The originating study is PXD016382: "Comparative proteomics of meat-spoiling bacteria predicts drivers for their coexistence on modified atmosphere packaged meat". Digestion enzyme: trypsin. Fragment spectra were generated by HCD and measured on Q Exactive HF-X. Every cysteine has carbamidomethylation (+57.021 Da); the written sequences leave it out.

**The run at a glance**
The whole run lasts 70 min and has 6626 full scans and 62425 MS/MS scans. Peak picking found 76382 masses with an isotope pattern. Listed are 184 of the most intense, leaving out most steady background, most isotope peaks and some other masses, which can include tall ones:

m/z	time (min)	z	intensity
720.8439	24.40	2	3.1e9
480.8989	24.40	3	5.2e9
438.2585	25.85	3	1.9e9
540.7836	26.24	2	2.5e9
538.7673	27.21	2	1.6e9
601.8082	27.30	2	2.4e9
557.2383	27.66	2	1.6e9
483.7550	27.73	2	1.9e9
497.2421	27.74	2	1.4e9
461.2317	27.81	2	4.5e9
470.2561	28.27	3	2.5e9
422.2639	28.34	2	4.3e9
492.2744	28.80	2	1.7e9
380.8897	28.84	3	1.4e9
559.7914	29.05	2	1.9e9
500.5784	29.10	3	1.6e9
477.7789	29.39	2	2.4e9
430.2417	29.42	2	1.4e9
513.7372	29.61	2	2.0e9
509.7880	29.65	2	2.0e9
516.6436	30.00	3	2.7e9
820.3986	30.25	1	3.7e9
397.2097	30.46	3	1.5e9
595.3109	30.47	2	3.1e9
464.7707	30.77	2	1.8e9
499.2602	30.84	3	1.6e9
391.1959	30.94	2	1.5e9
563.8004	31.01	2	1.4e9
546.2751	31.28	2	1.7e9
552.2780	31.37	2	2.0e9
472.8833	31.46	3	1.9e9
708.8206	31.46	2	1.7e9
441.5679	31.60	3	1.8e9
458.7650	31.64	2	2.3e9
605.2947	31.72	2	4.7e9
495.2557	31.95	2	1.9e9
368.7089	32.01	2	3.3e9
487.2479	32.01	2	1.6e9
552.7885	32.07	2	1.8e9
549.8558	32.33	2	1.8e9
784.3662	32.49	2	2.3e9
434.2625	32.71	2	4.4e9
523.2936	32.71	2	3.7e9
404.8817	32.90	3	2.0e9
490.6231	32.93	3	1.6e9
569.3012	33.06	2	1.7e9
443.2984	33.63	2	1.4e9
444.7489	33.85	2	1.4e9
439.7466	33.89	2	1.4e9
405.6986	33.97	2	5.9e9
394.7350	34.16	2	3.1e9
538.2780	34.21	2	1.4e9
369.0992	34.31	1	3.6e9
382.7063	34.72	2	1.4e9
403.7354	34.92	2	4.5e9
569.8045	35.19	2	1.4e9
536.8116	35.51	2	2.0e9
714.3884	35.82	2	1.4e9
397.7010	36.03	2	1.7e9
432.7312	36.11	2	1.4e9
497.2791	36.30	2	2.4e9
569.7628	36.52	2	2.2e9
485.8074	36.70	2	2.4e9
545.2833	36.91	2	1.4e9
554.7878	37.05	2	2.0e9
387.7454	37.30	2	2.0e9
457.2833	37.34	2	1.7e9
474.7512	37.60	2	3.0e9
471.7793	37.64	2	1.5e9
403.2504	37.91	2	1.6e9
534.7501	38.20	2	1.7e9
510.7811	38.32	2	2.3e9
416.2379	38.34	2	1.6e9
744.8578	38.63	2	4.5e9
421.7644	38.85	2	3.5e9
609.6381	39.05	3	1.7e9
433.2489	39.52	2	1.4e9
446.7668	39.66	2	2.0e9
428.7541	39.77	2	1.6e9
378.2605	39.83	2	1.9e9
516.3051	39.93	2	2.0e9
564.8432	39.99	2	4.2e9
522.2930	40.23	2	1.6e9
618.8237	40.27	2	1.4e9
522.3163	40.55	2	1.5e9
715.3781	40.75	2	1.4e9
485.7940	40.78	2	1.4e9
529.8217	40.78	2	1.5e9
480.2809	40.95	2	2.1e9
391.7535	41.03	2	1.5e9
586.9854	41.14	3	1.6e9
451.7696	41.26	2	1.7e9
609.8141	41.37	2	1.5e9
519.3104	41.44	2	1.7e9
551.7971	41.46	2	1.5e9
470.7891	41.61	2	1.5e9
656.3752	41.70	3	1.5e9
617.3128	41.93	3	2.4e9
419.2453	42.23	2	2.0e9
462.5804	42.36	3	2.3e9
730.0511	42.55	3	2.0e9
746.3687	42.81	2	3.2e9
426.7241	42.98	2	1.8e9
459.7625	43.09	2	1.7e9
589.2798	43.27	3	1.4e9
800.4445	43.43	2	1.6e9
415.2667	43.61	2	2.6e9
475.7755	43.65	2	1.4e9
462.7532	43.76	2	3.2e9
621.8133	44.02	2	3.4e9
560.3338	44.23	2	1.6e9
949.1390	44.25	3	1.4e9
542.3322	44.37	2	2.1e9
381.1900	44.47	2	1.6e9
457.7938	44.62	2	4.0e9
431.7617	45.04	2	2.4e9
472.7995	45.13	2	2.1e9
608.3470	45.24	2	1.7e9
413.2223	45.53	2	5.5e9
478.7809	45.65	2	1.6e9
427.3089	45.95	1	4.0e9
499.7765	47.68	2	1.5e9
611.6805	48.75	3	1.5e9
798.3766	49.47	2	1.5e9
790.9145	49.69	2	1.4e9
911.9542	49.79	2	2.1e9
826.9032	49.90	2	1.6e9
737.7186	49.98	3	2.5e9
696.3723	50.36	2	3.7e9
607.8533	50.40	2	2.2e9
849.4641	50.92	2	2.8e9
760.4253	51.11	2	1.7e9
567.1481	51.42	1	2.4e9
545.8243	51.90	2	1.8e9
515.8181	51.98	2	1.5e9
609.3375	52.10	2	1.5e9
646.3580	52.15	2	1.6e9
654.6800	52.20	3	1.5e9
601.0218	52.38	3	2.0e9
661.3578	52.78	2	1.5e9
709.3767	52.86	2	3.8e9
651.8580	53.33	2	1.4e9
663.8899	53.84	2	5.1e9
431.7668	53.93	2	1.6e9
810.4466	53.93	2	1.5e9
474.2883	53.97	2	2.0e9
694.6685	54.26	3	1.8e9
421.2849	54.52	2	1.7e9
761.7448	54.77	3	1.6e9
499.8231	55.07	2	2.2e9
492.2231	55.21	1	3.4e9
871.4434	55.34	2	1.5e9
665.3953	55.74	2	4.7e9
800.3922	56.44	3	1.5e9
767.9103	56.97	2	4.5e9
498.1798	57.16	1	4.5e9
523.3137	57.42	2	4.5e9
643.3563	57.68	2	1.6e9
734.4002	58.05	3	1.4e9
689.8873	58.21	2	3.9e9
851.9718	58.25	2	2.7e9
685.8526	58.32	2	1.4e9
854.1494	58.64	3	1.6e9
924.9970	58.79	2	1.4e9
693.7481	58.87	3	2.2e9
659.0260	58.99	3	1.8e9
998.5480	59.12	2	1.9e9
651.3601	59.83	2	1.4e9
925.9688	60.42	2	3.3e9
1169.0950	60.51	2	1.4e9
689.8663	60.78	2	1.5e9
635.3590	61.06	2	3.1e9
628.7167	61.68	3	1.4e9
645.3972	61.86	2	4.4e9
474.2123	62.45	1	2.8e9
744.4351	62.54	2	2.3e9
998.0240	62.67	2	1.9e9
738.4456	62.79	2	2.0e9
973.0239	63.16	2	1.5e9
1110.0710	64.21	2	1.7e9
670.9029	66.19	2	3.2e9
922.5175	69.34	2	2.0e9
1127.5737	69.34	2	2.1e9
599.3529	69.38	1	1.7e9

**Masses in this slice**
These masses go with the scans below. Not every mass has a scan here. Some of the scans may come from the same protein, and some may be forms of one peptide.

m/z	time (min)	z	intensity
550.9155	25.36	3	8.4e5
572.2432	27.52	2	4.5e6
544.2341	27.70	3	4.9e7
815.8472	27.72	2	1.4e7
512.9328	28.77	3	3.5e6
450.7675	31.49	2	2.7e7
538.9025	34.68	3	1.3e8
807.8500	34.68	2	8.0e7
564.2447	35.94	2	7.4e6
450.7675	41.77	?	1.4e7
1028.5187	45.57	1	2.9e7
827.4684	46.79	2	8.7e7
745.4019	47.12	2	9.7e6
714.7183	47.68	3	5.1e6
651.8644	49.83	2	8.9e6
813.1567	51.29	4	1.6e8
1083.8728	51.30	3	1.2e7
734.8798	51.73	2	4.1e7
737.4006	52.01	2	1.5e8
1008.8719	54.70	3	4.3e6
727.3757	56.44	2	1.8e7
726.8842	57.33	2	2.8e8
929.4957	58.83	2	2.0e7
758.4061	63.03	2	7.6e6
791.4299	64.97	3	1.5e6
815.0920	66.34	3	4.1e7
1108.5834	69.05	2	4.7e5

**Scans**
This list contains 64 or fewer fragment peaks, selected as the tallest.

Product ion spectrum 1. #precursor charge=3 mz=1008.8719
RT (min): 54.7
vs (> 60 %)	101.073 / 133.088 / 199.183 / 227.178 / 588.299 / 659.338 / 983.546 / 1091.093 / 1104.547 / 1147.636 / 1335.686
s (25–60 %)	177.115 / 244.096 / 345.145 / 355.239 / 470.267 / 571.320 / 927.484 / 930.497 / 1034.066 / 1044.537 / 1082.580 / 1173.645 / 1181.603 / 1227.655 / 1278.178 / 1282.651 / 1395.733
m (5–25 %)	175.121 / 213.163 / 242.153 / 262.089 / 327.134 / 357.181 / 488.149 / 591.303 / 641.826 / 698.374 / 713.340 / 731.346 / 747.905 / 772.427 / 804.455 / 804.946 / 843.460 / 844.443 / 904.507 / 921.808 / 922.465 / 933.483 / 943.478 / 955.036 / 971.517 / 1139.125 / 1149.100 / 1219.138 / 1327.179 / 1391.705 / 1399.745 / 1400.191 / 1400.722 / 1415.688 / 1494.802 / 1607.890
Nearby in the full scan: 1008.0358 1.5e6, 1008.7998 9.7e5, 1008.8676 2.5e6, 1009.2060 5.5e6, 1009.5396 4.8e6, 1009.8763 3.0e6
Interpreted peaks: y1 +R at 175.121, y5 at 588.299, y6 +A at 659.338, y7 +I at 772.427, y8 +A at 843.460, y9 +S at 930.497, y10 +N at 1044.537, y11 +H at 1181.603, y11^2 at 591.303, y12 +T at 1282.651, y12^2 at 641.826, y13 +I at 1395.733, y13^2 at 698.374, y14 +V at 1494.802, y14^2 at 747.905, y15 +I at 1607.890, y15^2 at 804.455, y17^2 +TV at 904.507, y18^2 +T at 955.036, y19^2 +G at 983.546, y20^2 +T at 1034.066, y21^2 +N at 1091.093, y22^2 +L at 1147.636, y23^2 +C at 1227.655, y24^2 +T at 1278.178, y25^2 +D at 1335.686, y26^3 +Q at 933.483, b2 +LL at 227.178, b3 +Q at 355.239, b4 +D at 470.267, b5 +T at 571.320, b6 +C at 731.346, b7 +L at 844.443, y21-17^2 at 1082.580, y22-17^2 at 1139.125, y25-17^2 at 1327.179, b6-18 at 713.340, a2 at 199.183, internal VI at 213.163, internal LQ at 242.153, internal QD at 244.096, internal TC at 262.089, internal QDT-18 at 327.134, internal QDT at 345.145, internal LQD at 357.181, imm(Q) at 101.073
Likeliest peptide: LLQDTCLNTGTTVIVITHNSAIAPMANR (0.99)

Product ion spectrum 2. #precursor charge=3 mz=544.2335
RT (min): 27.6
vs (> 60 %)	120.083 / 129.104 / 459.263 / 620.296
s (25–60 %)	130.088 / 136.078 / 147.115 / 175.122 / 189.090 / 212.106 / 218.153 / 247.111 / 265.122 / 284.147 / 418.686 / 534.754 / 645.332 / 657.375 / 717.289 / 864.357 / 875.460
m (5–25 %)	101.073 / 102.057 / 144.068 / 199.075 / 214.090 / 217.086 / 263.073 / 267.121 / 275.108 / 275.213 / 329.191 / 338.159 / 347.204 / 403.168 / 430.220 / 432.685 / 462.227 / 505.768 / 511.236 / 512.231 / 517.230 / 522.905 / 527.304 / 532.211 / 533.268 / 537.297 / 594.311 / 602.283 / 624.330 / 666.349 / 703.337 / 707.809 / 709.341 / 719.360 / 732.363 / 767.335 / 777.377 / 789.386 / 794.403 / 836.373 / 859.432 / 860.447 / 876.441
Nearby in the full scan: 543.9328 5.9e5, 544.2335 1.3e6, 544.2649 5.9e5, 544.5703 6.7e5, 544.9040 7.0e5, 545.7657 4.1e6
Interpreted peaks: y1 +K at 147.115, y2 +A at 218.153, y4 +DE at 462.227, y5 +A at 533.268, y6 +S at 620.296, y7 +M(+15.99) at 767.335, y12^2 at 707.809, b2 +DT at 217.086, b6 at 717.289, b7 +F at 864.357, b7^2 at 432.685, y1-18 at 129.104, y1-17 at 130.088, y3-18 at 329.191, y6-18 at 602.283, y7-64 at 703.337, b2-18 at 199.075, a2 at 189.090, precursor-64^3 at 522.905, imm(E) at 102.057, imm(F) at 120.083
Likeliest peptide: DTDRDNFM(+15.99)SADEAK (0.99)

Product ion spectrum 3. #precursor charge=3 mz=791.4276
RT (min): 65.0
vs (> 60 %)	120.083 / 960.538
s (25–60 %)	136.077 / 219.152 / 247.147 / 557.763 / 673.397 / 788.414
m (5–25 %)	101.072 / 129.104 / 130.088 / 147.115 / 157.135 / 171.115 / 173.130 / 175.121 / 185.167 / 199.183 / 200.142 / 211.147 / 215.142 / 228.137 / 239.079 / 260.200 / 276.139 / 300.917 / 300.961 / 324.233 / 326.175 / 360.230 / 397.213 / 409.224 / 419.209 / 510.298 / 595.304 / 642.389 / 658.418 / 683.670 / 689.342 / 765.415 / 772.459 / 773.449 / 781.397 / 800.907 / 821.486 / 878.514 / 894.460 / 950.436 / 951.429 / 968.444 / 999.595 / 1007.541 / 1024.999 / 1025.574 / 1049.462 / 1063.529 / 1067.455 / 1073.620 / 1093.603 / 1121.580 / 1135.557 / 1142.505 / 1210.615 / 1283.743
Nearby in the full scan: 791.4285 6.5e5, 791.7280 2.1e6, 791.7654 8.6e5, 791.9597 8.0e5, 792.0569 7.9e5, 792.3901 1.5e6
Interpreted peaks: y1 +K at 147.115, y6 at 673.397, y7 +V at 772.459, y9 +NL at 999.595, b2^2 +RN at 136.077, b6 at 689.342, b7 +V at 788.414, b9 +FQ at 1063.529, b10 +F at 1210.615, b13^2 +YNL at 800.907, y1-18 at 129.104, y1-17 at 130.088, imm(Q) at 101.072, imm(F) at 120.083
Likeliest peptide: RNDVGFVFQFYNLVPNLTTK (0.90)
Probably co-isolated: AIDPIIPLSLFNNR [z=2] - y1 at 175.121, b4 at 397.213, b5 at 510.298, y8 at 960.538, y9 at 1073.620

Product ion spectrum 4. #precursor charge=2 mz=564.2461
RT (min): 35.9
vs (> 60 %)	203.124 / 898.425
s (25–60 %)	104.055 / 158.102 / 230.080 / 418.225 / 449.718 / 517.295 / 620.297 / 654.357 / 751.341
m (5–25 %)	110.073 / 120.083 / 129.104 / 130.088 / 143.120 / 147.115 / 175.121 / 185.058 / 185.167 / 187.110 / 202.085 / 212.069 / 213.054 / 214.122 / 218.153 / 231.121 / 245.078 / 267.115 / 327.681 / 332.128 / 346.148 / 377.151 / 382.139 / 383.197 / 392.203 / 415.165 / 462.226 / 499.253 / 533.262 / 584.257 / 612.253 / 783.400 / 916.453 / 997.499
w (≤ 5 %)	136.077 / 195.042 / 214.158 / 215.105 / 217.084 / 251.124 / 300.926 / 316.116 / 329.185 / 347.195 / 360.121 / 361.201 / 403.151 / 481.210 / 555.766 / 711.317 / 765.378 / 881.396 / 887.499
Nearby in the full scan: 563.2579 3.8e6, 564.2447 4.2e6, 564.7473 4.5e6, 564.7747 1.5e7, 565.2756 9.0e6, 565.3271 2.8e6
Against scan 2, the neutral mass is about 503.20 Da lighter. The peaks in common include scan 2's y1, y2, y4, y5 and y6.
Interpreted peaks: y1 +K at 147.115, y2 +A at 218.153, y3 +E at 347.195, y4 +D at 462.226, y5 +A at 533.262, y6 +S at 620.297, y7 +M at 751.341, b2 +DN at 230.080, b3 +F at 377.151, y1-18 at 129.104, y1-17 at 130.088, y3-18 at 329.185, b2-18 at 212.069, b2-17 at 213.054, b3-17 at 360.121, a2 at 202.085, internal ADE at 316.116, internal SADE at 403.151, imm(M) at 104.055, imm(F) at 120.083
Likeliest peptide: DNFMSADEAK (0.99)
Probably co-isolated: MVDEHVGWR [z=2] - y1 at 175.121, b2 at 231.121, b3 at 346.148, y2 at 361.201, y3 at 418.225, y4 at 517.295, b5 at 612.253, y5 at 654.357, y6 at 783.400, y7 at 898.425, y8 at 997.499

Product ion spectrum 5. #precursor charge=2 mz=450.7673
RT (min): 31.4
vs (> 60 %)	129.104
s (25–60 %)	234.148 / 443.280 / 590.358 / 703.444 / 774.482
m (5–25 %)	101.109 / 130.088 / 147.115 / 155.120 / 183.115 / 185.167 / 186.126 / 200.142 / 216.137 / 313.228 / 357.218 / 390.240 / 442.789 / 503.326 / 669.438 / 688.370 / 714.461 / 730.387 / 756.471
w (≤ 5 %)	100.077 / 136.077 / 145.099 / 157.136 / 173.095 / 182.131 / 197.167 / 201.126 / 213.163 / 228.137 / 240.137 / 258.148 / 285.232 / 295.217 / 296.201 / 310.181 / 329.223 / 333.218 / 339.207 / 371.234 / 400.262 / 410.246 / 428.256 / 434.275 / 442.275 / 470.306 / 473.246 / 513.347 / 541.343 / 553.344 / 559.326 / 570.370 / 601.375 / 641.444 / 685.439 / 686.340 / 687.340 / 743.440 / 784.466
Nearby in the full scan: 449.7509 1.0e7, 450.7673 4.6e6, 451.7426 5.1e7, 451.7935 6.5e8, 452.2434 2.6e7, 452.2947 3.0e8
Interpreted peaks: y1 +K at 147.115, y5 at 559.326, y6 +E at 688.370, b2 +VI at 213.163, y1-17 at 130.088, y2-17 at 201.126, a2 at 185.167
Likeliest peptide: VIEINNAK (0.90)

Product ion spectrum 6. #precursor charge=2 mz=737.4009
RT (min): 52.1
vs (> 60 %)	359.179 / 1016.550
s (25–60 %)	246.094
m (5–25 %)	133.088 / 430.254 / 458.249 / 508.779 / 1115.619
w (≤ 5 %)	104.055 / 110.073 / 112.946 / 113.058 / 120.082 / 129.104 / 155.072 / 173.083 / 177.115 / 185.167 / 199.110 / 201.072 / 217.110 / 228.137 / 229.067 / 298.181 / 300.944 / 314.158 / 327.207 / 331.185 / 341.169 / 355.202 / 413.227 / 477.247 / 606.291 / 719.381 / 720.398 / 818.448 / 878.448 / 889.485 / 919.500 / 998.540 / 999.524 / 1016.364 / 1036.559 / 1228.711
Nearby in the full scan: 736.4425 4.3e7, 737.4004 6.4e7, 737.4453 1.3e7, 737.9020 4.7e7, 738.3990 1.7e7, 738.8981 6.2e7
Interpreted peaks: y4 at 477.247, y5 +E at 606.291, y6 +I at 719.381, y7 +V at 818.448, y8 +T at 919.500, y9 +P at 1016.550, y9^2 at 508.779, y10 +V at 1115.619, y11 +L at 1228.711, b2 +MN at 246.094, b3 +L at 359.179, b4 +V at 458.249, y9-18 at 998.540, y9-17 at 999.524, b2-17 at 229.067, b3-18 at 341.169, a3 at 331.185, a4 at 430.254, internal PT at 199.110, internal NL at 228.137, internal VPT at 298.181, internal NLV at 327.207, imm(M) at 104.055
Likeliest peptide: MNLVPTVIEQSSR (0.99)

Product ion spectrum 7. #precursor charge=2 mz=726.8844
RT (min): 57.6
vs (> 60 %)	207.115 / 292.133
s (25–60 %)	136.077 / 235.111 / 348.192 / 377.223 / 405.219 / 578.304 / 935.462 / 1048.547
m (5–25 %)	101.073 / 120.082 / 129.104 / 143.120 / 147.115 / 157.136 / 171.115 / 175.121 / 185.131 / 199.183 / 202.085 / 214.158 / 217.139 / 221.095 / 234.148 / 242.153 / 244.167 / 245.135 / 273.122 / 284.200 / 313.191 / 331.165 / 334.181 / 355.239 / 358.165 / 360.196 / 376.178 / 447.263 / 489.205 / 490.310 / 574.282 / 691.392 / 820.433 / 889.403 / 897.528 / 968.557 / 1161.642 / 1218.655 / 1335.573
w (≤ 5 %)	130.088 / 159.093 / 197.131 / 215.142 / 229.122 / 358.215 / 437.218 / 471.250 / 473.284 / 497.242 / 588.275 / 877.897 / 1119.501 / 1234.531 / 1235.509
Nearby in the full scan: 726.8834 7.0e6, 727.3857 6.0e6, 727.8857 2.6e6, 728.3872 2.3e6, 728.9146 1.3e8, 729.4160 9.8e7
Interpreted peaks: y1 +K at 147.115, y2 +S at 234.148, y3 +N at 348.192, y4 +V at 447.263, y5 +M at 578.304, y6 +I at 691.392, y7 +E at 820.433, y8 +D at 935.462, y9 +I at 1048.547, y10 +L at 1161.642, y11 +G at 1218.655, b2 +AY at 235.111, b3 +G at 292.133, b4 +L at 405.219, y1-18 at 129.104, y1-17 at 130.088, y3-17 at 331.165, a2 at 207.115, a4 at 377.223, internal GL-28 at 143.120, internal GL at 171.115, internal NS at 202.085, internal IM-28 at 217.139, internal YG at 221.095, internal ID at 229.122, internal IM at 245.135, internal GLI at 284.200, internal YGL at 334.181, internal IDE at 358.165, internal LIDE at 471.250, internal DEIM at 489.205, imm(Y) at 136.077
Likeliest peptide: AYGLIDEIMVNSK (0.99)

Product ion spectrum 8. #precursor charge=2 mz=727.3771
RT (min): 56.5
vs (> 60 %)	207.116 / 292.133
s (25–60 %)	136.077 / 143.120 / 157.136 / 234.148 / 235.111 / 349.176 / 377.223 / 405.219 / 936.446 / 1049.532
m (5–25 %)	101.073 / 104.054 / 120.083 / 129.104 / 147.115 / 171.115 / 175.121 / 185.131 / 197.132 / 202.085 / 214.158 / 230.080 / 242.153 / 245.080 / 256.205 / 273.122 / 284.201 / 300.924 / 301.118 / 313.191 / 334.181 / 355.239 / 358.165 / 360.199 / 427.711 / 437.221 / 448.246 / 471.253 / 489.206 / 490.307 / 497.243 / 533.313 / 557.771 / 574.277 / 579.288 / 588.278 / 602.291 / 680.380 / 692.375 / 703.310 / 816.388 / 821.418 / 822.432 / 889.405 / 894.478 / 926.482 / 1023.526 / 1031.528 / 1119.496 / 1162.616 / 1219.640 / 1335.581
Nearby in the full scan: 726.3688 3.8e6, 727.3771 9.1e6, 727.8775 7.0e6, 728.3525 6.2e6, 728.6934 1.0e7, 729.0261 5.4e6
Compared with scan 7, the neutral mass is about 0.99 Da heavier. Recurring here: scan 7's b2, b3, b4, y1 and y2. Shifted by that mass: that scan's y3 to 349.176, y4 to 448.246, y5 to 579.288, y6 to 692.375, y7 to 821.418.
Interpreted peaks: y1 +K at 147.115, y2 +S at 234.148, y3 +N(+0.98) at 349.176, y4 +V at 448.246, y5 +M at 579.288, y6 +I at 692.375, y7 +E at 821.418, y8 +D at 936.446, y9 +I at 1049.532, y10 +L at 1162.616, y11 +G at 1219.640, b2 +AY at 235.111, b3 +G at 292.133, b4 +L at 405.219, y1-18 at 129.104, y9-18 at 1031.528, a2 at 207.116, a4 at 377.223, internal GL-28 at 143.120, internal GL at 171.115, internal DE at 245.080, internal GLI at 284.201, internal YGL at 334.181, internal IDE at 358.165, internal LIDE at 471.253, internal DEIM at 489.206, imm(M) at 104.054, imm(Y) at 136.077
Likeliest peptide: AYGLIDEIMVN(+0.98)SK (0.99)

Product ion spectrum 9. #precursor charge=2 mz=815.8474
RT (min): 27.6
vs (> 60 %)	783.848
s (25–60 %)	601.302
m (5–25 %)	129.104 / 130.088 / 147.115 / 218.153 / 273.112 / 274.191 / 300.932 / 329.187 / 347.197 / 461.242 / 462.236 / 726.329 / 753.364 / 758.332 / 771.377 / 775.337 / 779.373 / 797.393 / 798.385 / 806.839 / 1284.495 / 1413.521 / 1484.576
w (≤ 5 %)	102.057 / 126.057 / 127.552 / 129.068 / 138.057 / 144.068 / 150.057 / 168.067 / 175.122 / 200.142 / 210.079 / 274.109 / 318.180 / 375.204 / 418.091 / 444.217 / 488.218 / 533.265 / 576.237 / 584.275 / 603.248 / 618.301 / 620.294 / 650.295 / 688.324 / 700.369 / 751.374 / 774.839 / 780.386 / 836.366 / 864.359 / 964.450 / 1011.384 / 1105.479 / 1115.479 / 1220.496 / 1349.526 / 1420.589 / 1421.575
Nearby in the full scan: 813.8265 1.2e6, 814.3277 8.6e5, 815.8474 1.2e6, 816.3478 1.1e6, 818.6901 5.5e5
Same neutral mass as scan 2, at another charge and at about the same time. Recurring here: that scan's b7, y1, y2, y5 and y6.
Interpreted peaks: y1 +K at 147.115, y2 +A at 218.153, y3 +E at 347.197, y5 +AD at 533.265, y6 +S at 620.294, y11^2 at 650.295, y13^2 +TD at 758.332, b4 at 488.218, b5 +D at 603.248, b7 +NF at 864.359, b8 +M(+15.99) at 1011.384, b11 +SAD at 1284.495, b12 +E at 1413.521, b13 +A at 1484.576, y1-18 at 129.104, y1-17 at 130.088, y2-18 at 200.142, y3-18 at 329.187, y4-18 at 444.217, y9-64 at 964.450, y13-64^2 at 726.329, b10-18^2 at 576.237, b11-64 at 1220.496, a7 at 836.366, precursor-64^2 at 783.848, precursor-18^2 at 806.839, internal SAD at 274.109, imm(E) at 102.057
Likeliest peptide: DTDRDNFM(+15.99)SADEAK (0.99)

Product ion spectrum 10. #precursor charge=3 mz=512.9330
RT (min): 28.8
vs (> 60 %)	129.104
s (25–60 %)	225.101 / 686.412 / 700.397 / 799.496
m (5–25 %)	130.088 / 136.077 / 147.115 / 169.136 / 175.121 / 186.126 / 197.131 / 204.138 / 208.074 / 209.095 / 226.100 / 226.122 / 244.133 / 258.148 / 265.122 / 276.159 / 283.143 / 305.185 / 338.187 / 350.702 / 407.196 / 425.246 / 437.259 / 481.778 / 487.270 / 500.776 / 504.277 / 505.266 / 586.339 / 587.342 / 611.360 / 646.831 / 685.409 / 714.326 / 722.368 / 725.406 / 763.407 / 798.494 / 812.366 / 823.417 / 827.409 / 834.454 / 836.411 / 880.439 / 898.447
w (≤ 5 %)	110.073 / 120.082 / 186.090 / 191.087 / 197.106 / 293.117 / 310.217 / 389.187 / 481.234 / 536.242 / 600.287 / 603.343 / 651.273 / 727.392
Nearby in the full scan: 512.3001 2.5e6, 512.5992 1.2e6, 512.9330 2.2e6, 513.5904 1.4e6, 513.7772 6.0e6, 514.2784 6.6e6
Interpreted peaks: no ion series assigned
Likeliest peptide: unidentified

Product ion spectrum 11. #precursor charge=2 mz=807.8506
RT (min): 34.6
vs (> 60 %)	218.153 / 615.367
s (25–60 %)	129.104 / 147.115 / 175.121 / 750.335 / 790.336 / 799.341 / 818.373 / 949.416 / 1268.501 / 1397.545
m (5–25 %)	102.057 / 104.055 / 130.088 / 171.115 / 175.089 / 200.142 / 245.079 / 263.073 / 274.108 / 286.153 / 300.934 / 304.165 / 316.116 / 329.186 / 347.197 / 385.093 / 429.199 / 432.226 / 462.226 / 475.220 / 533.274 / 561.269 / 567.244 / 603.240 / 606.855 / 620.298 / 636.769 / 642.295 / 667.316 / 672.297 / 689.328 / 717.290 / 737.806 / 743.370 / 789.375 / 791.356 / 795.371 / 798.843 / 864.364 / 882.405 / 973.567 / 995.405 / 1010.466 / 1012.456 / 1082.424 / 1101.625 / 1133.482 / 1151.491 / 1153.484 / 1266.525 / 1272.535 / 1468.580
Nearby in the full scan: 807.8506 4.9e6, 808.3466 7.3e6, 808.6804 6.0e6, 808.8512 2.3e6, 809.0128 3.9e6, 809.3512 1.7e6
Compared with scan 2, the neutral mass is about 15.99 Da lighter. Shared peaks include scan 2's b6, b7, y1, y2, y4 and y6.
Interpreted peaks: y1 +K at 147.115, y2 +A at 218.153, y3 +E at 347.197, y4 +D at 462.226, y6 +SA at 620.298, y9 +NFM at 1012.456, y11^2 +RD at 642.295, y13^2 +TD at 750.335, b5 at 603.240, b6 +N at 717.290, b7 +F at 864.364, b8 +M at 995.405, b9 +S at 1082.424, b10 +A at 1153.484, b11 +D at 1268.501, b12 +E at 1397.545, b13 +A at 1468.580, y1-18 at 129.104, y1-17 at 130.088, y2-18 at 200.142, y3-18 at 329.186, precursor-18^2 at 798.843, precursor-17^2 at 799.341, internal DE at 245.079, internal SAD at 274.108, internal ADE at 316.116, imm(E) at 102.057, imm(M) at 104.055
Likeliest peptide: DTDRDNFMSADEAK (0.99)

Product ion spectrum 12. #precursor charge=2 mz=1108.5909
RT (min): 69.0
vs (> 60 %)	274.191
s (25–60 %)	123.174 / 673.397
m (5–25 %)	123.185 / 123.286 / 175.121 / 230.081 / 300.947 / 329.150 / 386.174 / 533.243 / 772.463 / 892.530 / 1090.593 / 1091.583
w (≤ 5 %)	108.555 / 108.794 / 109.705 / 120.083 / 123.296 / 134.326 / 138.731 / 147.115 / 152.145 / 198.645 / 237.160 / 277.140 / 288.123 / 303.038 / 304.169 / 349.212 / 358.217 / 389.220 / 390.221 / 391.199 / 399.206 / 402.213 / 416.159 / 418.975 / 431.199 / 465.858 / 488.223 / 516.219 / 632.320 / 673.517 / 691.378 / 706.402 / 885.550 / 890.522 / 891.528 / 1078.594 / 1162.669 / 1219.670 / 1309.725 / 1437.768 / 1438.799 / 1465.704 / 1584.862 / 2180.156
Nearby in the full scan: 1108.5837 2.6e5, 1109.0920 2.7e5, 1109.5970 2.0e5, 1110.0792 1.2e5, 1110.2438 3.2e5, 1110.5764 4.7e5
Relative to scan 3, this peptide measures about 156.09 Da lighter. Recurring here: that scan's y1, y6 and y7. Moved by the same mass: that scan's b6 to 533.243 (b5 here), b7 to 632.320 (b6 here).
Interpreted peaks: y1 +K at 147.115, y3 +TT at 349.212, y6 +PNL at 673.397, y7 +V at 772.463, y8 +L at 885.550, y10 +YN at 1162.669, y11 +F at 1309.725, y13 +FQ at 1584.862, b2 +ND at 230.081, b3 +V at 329.150, b4 +G at 386.174, b5 +F at 533.243, b6 +V at 632.320, b5-17 at 516.219, internal VGF at 304.169, internal YNL at 391.199, imm(F) at 120.083
Likeliest peptide: NDVGFVFQFYNLVPNLTTK (0.99)

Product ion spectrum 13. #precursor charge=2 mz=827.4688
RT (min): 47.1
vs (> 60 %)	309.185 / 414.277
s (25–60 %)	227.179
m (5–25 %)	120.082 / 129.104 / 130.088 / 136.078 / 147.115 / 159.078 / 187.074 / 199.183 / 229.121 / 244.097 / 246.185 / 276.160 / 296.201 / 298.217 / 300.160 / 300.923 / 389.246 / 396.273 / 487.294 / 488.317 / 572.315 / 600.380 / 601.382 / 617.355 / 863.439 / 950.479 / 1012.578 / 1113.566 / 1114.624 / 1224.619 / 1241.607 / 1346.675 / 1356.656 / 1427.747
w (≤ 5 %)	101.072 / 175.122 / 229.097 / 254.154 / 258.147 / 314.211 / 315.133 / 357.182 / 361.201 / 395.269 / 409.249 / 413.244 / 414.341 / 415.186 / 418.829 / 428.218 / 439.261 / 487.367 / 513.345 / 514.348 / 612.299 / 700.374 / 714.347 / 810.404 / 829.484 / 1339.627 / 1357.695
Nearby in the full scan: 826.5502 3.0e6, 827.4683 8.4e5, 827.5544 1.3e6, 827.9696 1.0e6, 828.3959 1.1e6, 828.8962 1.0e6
Interpreted peaks: y1 +K at 147.115, y2 +E at 276.160, y3 +I at 389.246, y4 +V at 488.317, y5 +E at 617.355, y9 at 1012.578, y13 at 1427.747, b2 +IL at 227.179, b3 +A at 298.217, b4 +D at 413.244, y1-18 at 129.104, y1-17 at 130.088, y2-18 at 258.147, b8-17 at 810.404, a2 at 199.183, internal ADQ at 315.133, internal LADQ at 428.218, internal PIEV at 439.261, imm(Q) at 101.072
Likeliest peptide: ILADQTGQPIEVIEK (0.99)
Probably co-isolated: GELDQYSYQYYVK [z=2] - b2 at 187.074, y2 at 246.185, b3 at 300.160, y3 at 409.249, b4 at 415.186, y4 at 572.315, y5 at 700.374, y6 at 863.439, y7 at 950.479, y9 at 1241.607

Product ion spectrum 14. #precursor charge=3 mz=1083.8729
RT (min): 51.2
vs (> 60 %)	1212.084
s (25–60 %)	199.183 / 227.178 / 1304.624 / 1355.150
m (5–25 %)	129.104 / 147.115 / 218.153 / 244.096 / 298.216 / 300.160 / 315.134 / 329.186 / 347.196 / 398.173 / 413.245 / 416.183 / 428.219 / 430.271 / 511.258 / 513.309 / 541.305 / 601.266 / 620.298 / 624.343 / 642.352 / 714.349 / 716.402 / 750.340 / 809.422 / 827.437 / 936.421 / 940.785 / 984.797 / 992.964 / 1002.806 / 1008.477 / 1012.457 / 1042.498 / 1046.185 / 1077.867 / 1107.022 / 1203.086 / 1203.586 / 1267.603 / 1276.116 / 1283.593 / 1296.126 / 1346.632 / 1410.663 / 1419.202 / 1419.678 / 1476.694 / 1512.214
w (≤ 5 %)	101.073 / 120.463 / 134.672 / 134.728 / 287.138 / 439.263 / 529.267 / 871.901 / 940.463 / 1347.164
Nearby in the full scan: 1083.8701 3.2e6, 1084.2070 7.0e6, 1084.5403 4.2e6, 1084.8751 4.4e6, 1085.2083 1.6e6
Against scan 13, this peptide measures about 1595.67 Da heavier. The peaks in common include that scan's b2, b3, b4 and y1.
Interpreted peaks: y1 +K at 147.115, y2 +A at 218.153, y3 +E at 347.196, y6 +SAD at 620.298, y9 +NFM at 1012.457, y11 +RD at 1283.593, y13^2 +TD at 750.340, y15^2 +KD at 871.901, y16^2 +E at 936.421, y17^2 +I at 992.964, y18^2 +V at 1042.498, y19^2 +E at 1107.022, y21^2 +PI at 1212.084, y22^2 +Q at 1276.116, y23^2 +G at 1304.624, y24^2 +T at 1355.150, y25^2 +Q at 1419.202, y26^2 +D at 1476.694, y26^3 at 984.797, y27^2 +A at 1512.214, y27^3 at 1008.477, b2 +IL at 227.178, b3 +A at 298.216, b4 +D at 413.245, b5 +Q at 541.305, b6 +T at 642.352, b8 +GQ at 827.437, y1-18 at 129.104, y3-18 at 329.186, y21-18^2 at 1203.086, y21-17^2 at 1203.586, y22-17^2 at 1267.603, y23-17^2 at 1296.126, y24-17^2 at 1346.632, y25-17^2 at 1410.663, b6-18 at 624.343, b8-18 at 809.422, a2 at 199.183, a5 at 513.309, precursor-18^3 at 1077.867, internal DQ at 244.096, internal QTG at 287.138, internal LAD at 300.160, internal ADQ at 315.134, internal ADQT at 416.183, internal LADQ at 428.219, internal PIEV at 439.263, imm(Q) at 101.073
Likeliest peptide: ILADQTGQPIEVIEKDTDRDNFMSADEAK (0.99)

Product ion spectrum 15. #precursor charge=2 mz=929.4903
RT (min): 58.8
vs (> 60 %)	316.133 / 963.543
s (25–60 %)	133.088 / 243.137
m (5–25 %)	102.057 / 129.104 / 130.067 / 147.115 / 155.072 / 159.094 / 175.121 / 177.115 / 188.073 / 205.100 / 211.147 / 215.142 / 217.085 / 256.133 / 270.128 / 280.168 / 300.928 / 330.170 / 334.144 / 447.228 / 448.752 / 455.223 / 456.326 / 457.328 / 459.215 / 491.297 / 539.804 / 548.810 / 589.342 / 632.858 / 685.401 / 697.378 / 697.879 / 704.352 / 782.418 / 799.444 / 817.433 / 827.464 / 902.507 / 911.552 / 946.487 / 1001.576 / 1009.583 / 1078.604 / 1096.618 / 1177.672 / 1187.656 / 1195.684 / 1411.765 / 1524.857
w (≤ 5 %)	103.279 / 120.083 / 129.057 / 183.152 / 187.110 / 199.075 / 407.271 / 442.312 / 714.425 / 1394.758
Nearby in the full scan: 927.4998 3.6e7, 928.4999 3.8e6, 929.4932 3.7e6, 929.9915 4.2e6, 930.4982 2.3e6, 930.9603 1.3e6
Interpreted peaks: y1 +W at 205.100, y2 +E at 334.144, y3 +I at 447.228, b4 at 442.312, b6 +NE at 685.401, b7 +N at 799.444, b8^2 +P at 448.752, b9 +L at 1009.583, b10 +S at 1096.618, b10^2 at 548.810, b11 +V at 1195.684, b13 +SE at 1411.765, b14 +I at 1524.857, y2-18 at 316.133, b2-17 at 211.147, b7-17 at 782.418, b10-18 at 1078.604, b10-18^2 at 539.804, b11-18 at 1177.672, b11-18^2 at 589.342, b12-18^2 at 632.858, b13-18^2 at 697.378, b13-17^2 at 697.879, internal SEI at 330.170, internal SEIE at 459.215, imm(E) at 102.057, imm(W) at 159.094
Likeliest peptide: KVTLNENPLSVSEIEW (0.90)

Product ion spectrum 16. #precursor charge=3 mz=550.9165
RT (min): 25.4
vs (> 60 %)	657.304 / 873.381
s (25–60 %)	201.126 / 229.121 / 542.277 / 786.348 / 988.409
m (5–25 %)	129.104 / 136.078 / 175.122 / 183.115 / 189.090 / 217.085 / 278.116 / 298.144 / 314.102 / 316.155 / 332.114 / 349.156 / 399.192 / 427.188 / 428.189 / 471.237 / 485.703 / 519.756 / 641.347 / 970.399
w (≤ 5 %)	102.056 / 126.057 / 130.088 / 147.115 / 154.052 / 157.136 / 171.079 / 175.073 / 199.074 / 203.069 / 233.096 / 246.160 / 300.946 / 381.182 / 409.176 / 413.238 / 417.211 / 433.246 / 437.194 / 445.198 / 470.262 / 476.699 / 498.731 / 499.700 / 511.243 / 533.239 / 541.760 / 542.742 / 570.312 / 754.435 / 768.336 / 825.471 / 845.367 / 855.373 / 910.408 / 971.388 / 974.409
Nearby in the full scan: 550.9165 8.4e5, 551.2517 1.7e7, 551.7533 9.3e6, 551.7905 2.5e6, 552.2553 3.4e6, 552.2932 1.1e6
Interpreted peaks: no ion series assigned
Likeliest peptide: not identified

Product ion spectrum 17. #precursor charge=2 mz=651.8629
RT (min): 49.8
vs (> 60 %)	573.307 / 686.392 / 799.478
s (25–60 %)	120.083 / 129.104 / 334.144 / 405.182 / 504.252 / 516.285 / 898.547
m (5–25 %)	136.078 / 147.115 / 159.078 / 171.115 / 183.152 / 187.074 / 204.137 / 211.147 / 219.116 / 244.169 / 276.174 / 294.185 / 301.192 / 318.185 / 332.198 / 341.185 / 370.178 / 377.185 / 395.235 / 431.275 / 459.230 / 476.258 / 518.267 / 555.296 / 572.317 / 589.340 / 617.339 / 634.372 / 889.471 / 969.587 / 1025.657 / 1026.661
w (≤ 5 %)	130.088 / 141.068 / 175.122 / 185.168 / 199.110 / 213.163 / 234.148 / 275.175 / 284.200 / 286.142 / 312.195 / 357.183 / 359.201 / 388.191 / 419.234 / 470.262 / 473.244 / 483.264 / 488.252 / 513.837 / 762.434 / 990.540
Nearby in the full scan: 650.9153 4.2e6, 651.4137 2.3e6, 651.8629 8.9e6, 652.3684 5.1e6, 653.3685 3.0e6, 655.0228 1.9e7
Interpreted peaks: y1 +K at 147.115, y2 +G at 204.137, y3 +A at 275.175, y4 +G at 332.198, y5 +S at 419.234, y6 +P at 516.285, y7 +G at 573.307, y8 +I at 686.392, y9 +I at 799.478, y10 +V at 898.547, y11 +A at 969.587, b2 +GE at 187.074, b3 +F at 334.144, b4 +A at 405.182, b5 +V at 504.252, b6 +I at 617.339, y1-18 at 129.104, y1-17 at 130.088, y7-18 at 555.296, a2 at 159.078, a4 at 377.185, a5 at 476.258, a6 at 589.340, internal AV at 171.115, internal VI-28 at 185.168, internal VI at 213.163, internal FA at 219.116, internal AVI at 284.200, internal FAV at 318.185, internal PSGAG at 370.178, imm(F) at 120.083
Likeliest peptide: GEFAVIIGPSGAGK (0.75); else GEFAVILGPSGAGK (0.25)
The I/L forms fit the peaks equally well.

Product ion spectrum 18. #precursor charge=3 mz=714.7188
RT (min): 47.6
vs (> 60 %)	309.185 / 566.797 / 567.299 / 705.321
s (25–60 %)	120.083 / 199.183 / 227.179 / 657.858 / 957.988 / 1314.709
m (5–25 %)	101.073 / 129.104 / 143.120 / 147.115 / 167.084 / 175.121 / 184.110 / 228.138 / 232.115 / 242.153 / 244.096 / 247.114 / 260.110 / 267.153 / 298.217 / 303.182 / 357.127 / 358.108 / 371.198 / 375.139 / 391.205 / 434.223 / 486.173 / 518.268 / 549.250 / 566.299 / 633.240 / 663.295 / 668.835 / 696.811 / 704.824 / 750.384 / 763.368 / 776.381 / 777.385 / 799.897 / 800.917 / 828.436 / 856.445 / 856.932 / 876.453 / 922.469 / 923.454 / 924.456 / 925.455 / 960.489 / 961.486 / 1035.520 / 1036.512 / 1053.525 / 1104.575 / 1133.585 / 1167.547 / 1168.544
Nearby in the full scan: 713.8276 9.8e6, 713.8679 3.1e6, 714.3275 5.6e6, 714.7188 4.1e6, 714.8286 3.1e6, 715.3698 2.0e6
Interpreted peaks: y1 +R at 175.121, y6 at 763.368, y7 +I at 876.453, y9 +EV at 1104.575, y11 +PI at 1314.709, y11^2 at 657.858, y14^2 +TGQ at 800.917, y16^2 +DQ at 922.469, y17^2 +A at 957.988, b2 +IL at 227.179, b3 +A at 298.217, y15-17^2 at 856.445, a2 at 199.183, imm(Q) at 101.073
Likeliest peptide: ILADQTGQPIEVIEKDTDR via the M+1 peak (0.90)

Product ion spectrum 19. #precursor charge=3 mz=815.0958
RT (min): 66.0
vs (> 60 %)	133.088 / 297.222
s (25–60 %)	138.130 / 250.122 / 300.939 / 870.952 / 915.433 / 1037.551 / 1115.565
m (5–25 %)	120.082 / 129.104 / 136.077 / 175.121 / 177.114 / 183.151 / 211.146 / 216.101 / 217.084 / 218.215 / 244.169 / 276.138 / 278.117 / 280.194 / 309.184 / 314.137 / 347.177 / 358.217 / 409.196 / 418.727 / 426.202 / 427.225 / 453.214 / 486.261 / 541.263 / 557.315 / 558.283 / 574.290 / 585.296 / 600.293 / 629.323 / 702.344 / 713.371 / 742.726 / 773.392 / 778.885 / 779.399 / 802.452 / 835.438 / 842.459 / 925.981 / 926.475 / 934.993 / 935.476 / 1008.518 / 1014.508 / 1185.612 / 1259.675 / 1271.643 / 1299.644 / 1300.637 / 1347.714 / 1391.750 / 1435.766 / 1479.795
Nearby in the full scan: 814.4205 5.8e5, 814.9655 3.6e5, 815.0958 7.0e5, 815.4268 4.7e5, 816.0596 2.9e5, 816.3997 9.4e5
Interpreted peaks: no ion series assigned
Likeliest peptide: no peptide assigned
A peptide near this m/z would explain some peaks: TDPLFQAIGDLGVTVSDLNHSSR [z=3] - b2 at 217.084, b3 at 314.137, b5 at 574.290, b6 at 702.344, y6 at 713.371, y8 at 915.433

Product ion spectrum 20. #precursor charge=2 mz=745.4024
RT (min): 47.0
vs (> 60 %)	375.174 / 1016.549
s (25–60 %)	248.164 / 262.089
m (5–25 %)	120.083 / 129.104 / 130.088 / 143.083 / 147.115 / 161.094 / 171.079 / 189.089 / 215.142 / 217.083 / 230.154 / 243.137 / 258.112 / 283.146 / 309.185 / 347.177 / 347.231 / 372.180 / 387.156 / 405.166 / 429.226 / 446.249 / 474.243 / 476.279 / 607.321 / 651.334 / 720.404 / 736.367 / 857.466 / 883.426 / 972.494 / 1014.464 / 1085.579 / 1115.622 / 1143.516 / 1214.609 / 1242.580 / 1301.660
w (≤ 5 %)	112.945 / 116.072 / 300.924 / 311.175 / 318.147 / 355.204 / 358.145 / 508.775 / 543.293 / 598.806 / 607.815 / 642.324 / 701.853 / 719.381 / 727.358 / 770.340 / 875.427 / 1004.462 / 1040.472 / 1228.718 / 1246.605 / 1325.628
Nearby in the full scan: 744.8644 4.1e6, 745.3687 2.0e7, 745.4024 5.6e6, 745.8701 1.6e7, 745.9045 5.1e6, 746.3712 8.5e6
Compared with scan 6, the neutral mass is about 16.00 Da heavier. The peaks in common include that scan's y6, y9, y9^2, y10 and y11. Moved by the same mass: that scan's b2 to 262.089, b3 to 375.174, b4 to 474.243.
Interpreted peaks: y6 at 719.381, y9 +PTV at 1016.549, y9^2 at 508.775, y10 +V at 1115.622, y11 +L at 1228.718, b2 +M(+15.99)N at 262.089, b3 +L at 375.174, b4 +V at 474.243, b3-64 at 311.175, b3-17 at 358.145, a3 at 347.177, a4 at 446.249
Likeliest peptide: M(+15.99)NLVPTVIEQSSR (0.90)

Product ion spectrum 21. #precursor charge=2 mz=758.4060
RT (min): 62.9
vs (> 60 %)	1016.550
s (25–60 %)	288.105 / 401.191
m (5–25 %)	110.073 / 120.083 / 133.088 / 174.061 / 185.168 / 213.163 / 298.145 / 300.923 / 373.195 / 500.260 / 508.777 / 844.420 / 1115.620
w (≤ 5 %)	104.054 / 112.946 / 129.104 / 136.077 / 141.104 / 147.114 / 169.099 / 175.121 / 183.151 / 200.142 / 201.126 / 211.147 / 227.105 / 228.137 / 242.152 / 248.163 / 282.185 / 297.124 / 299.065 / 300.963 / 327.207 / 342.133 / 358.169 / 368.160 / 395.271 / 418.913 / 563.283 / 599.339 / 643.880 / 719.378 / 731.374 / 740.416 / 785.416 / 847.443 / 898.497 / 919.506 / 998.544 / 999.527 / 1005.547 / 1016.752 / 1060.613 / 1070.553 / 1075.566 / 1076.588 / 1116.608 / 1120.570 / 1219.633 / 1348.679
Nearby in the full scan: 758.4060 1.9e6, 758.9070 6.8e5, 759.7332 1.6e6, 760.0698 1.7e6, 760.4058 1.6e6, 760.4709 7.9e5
Compared with scan 6, the neutral mass is about 42.01 Da heavier. The peaks in common include that scan's y6, y9, y9^2 and y10. Moved by the same mass: scan 6's b2 to 288.105, b3 to 401.191, b4 to 500.260.
Interpreted peaks: y1 +R at 175.121, y6 at 719.378, y9 +PTV at 1016.550, y9^2 at 508.777, y10 +V at 1115.620, b1 +(+42.01)-M at 174.061, b2 +N at 288.105, b3 +L at 401.191, b4 +V at 500.260, y9-18 at 998.544, y9-17 at 999.527, a3 at 373.195, internal LV-28 at 185.168, internal NL-28 at 200.142, internal TV at 201.126, internal LV at 213.163, internal NL at 228.137, internal NLV at 327.207, imm(M) at 104.054
Likeliest peptide: (+42.01)-MNLVPTVIEQSSR (0.99)

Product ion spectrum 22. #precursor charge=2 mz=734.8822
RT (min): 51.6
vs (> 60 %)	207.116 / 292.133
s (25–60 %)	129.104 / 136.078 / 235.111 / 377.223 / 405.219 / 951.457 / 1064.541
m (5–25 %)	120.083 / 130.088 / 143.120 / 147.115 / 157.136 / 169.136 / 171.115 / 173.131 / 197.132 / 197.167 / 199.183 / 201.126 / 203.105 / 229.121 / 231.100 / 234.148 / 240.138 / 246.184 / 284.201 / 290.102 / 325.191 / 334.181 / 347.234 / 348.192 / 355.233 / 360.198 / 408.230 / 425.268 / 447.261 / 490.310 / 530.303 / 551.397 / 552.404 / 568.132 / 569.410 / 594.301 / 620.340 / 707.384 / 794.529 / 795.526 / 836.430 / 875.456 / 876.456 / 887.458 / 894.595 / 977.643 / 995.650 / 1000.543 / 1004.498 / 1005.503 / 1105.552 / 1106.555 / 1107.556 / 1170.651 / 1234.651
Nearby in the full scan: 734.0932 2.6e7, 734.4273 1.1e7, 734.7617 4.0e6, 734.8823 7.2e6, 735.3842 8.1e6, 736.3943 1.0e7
Compared with scan 7, this peptide measures about 16.00 Da heavier. Shared peaks include that scan's b2, b3, b4, y1, y2, y3 and y4. Shifted by that mass: scan 7's y5 to 594.301, y6 to 707.384, y7 to 836.430, y8 to 951.457, y9 to 1064.541.
Interpreted peaks: y1 +K at 147.115, y2 +S at 234.148, y3 +N at 348.192, y4 +V at 447.261, y5 +M(+15.99) at 594.301, y6 +I at 707.384, y7 +E at 836.430, y8 +D at 951.457, y9 +I at 1064.541, y11 +GL at 1234.651, b2 +AY at 235.111, b3 +G at 292.133, b4 +L at 405.219, b8 at 875.456, y1-18 at 129.104, y1-17 at 130.088, y5-64 at 530.303, y8-64 at 887.458, y9-64 at 1000.543, y11-64 at 1170.651, b9-18 at 1004.498, a2 at 207.116, a4 at 377.223, internal GL-28 at 143.120, internal GL at 171.115, internal ID-28 at 201.126, internal ID at 229.121, internal GLI at 284.201, internal YGL at 334.181, internal IM(+15.99)V at 360.198, imm(Y) at 136.078
Likeliest peptide: AYGLIDEIM(+15.99)VNSK (0.99)

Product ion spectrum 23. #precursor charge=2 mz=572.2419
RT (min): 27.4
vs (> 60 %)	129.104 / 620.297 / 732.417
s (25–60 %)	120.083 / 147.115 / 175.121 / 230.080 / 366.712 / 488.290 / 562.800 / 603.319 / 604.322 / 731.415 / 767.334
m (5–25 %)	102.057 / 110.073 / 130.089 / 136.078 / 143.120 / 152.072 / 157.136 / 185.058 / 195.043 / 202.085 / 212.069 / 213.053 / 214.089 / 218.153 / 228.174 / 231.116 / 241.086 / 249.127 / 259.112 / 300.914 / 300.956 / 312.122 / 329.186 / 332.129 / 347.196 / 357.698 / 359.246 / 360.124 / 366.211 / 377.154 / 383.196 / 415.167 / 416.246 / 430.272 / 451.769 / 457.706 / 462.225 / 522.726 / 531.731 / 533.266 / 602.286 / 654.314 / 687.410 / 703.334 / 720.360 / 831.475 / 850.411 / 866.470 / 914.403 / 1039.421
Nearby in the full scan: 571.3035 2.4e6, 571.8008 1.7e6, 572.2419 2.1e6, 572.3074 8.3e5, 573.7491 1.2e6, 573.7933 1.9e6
Compared with scan 4, this peptide measures about 15.99 Da heavier. Recurring here: that scan's b2, b3, y1, y2, y3, y4, y5 and y6. Moved by the same mass: that scan's y7 to 767.334.
Interpreted peaks: y1 +K at 147.115, y2 +A at 218.153, y3 +E at 347.196, y4 +D at 462.225, y5 +A at 533.266, y6 +S at 620.297, y7 +M(+15.99) at 767.334, y8 +F at 914.403, y8^2 at 457.706, b2 +DN at 230.080, b3 +F at 377.154, y1-18 at 129.104, y1-17 at 130.089, y3-18 at 329.186, y6-18 at 602.286, y7-64 at 703.334, y8-64 at 850.411, b2-18 at 212.069, b2-17 at 213.053, b3-17 at 360.124, a2 at 202.085, imm(E) at 102.057, imm(F) at 120.083
Likeliest peptide: DNFM(+15.99)SADEAK (0.99)

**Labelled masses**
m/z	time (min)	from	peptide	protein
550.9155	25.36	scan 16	unlabelled	-
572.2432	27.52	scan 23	DNFM(+15.99)SADEAK	clpP
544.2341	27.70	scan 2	DTDRDNFM(+15.99)SADEAK	clpP
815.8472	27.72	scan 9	DTDRDNFM(+15.99)SADEAK	clpP
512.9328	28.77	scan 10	unlabelled	-
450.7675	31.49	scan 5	VIEINNAK	ABC transporter ATP-binding protein (A0AAW9JYH0)
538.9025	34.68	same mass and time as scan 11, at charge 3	DTDRDNFMSADEAK	clpP
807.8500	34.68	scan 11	DTDRDNFMSADEAK	clpP
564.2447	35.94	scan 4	DNFMSADEAK	clpP
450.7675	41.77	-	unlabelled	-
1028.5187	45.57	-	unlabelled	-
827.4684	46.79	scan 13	ILADQTGQPIEVIEK	clpP
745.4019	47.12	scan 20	M(+15.99)NLVPTVIEQSSR	clpP
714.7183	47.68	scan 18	ILADQTGQPIEVIEKDTDR via the M+1 peak	clpP
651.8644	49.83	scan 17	GEFAVIIGPSGAGK (I or L uncertain)	ABC transporter ATP-binding protein (A0AAW9JYH0)
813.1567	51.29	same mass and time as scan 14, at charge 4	ILADQTGQPIEVIEKDTDRDNFMSADEAK	clpP
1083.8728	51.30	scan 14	ILADQTGQPIEVIEKDTDRDNFMSADEAK	clpP
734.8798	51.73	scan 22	AYGLIDEIM(+15.99)VNSK	clpP
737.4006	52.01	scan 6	MNLVPTVIEQSSR	clpP
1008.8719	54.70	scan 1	LLQDTCLNTGTTVIVITHNSAIAPMANR	ABC transporter ATP-binding protein (A0AAW9JYH0)
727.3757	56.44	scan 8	AYGLIDEIMVN(+0.98)SK	clpP
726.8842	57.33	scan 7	AYGLIDEIMVNSK	clpP
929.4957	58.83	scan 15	KVTLNENPLSVSEIEW	ABC transporter ATP-binding protein (A0AAW9JYH0)
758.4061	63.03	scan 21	(+42.01)-MNLVPTVIEQSSR	clpP
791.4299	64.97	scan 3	RNDVGFVFQFYNLVPNLTTK	ABC transporter ATP-binding protein (A0AAW9JYH0)
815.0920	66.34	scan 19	unlabelled	-
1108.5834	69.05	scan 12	NDVGFVFQFYNLVPNLTTK	ABC transporter ATP-binding protein (A0AAW9JYH0)

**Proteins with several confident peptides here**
- Scans 1, 3, 5, 12, 15 and 17: 6 peptides of ABC transporter ATP-binding protein (RAK27_01075, A0AAW9JYH0). These scans cover residues 33-46, 84-103, 180-215 and 218-233 of its 233 residues.
- Scans 2, 4, 6, 7, 8, 9, 11, 13, 14, 18, 20, 21, 22 and 23: 7 peptides of ATP-dependent Clp protease proteolytic subunit (clpP, A0AAW9JQK9). These scans cover residues 1-13 and 153-194 of its 198 residues.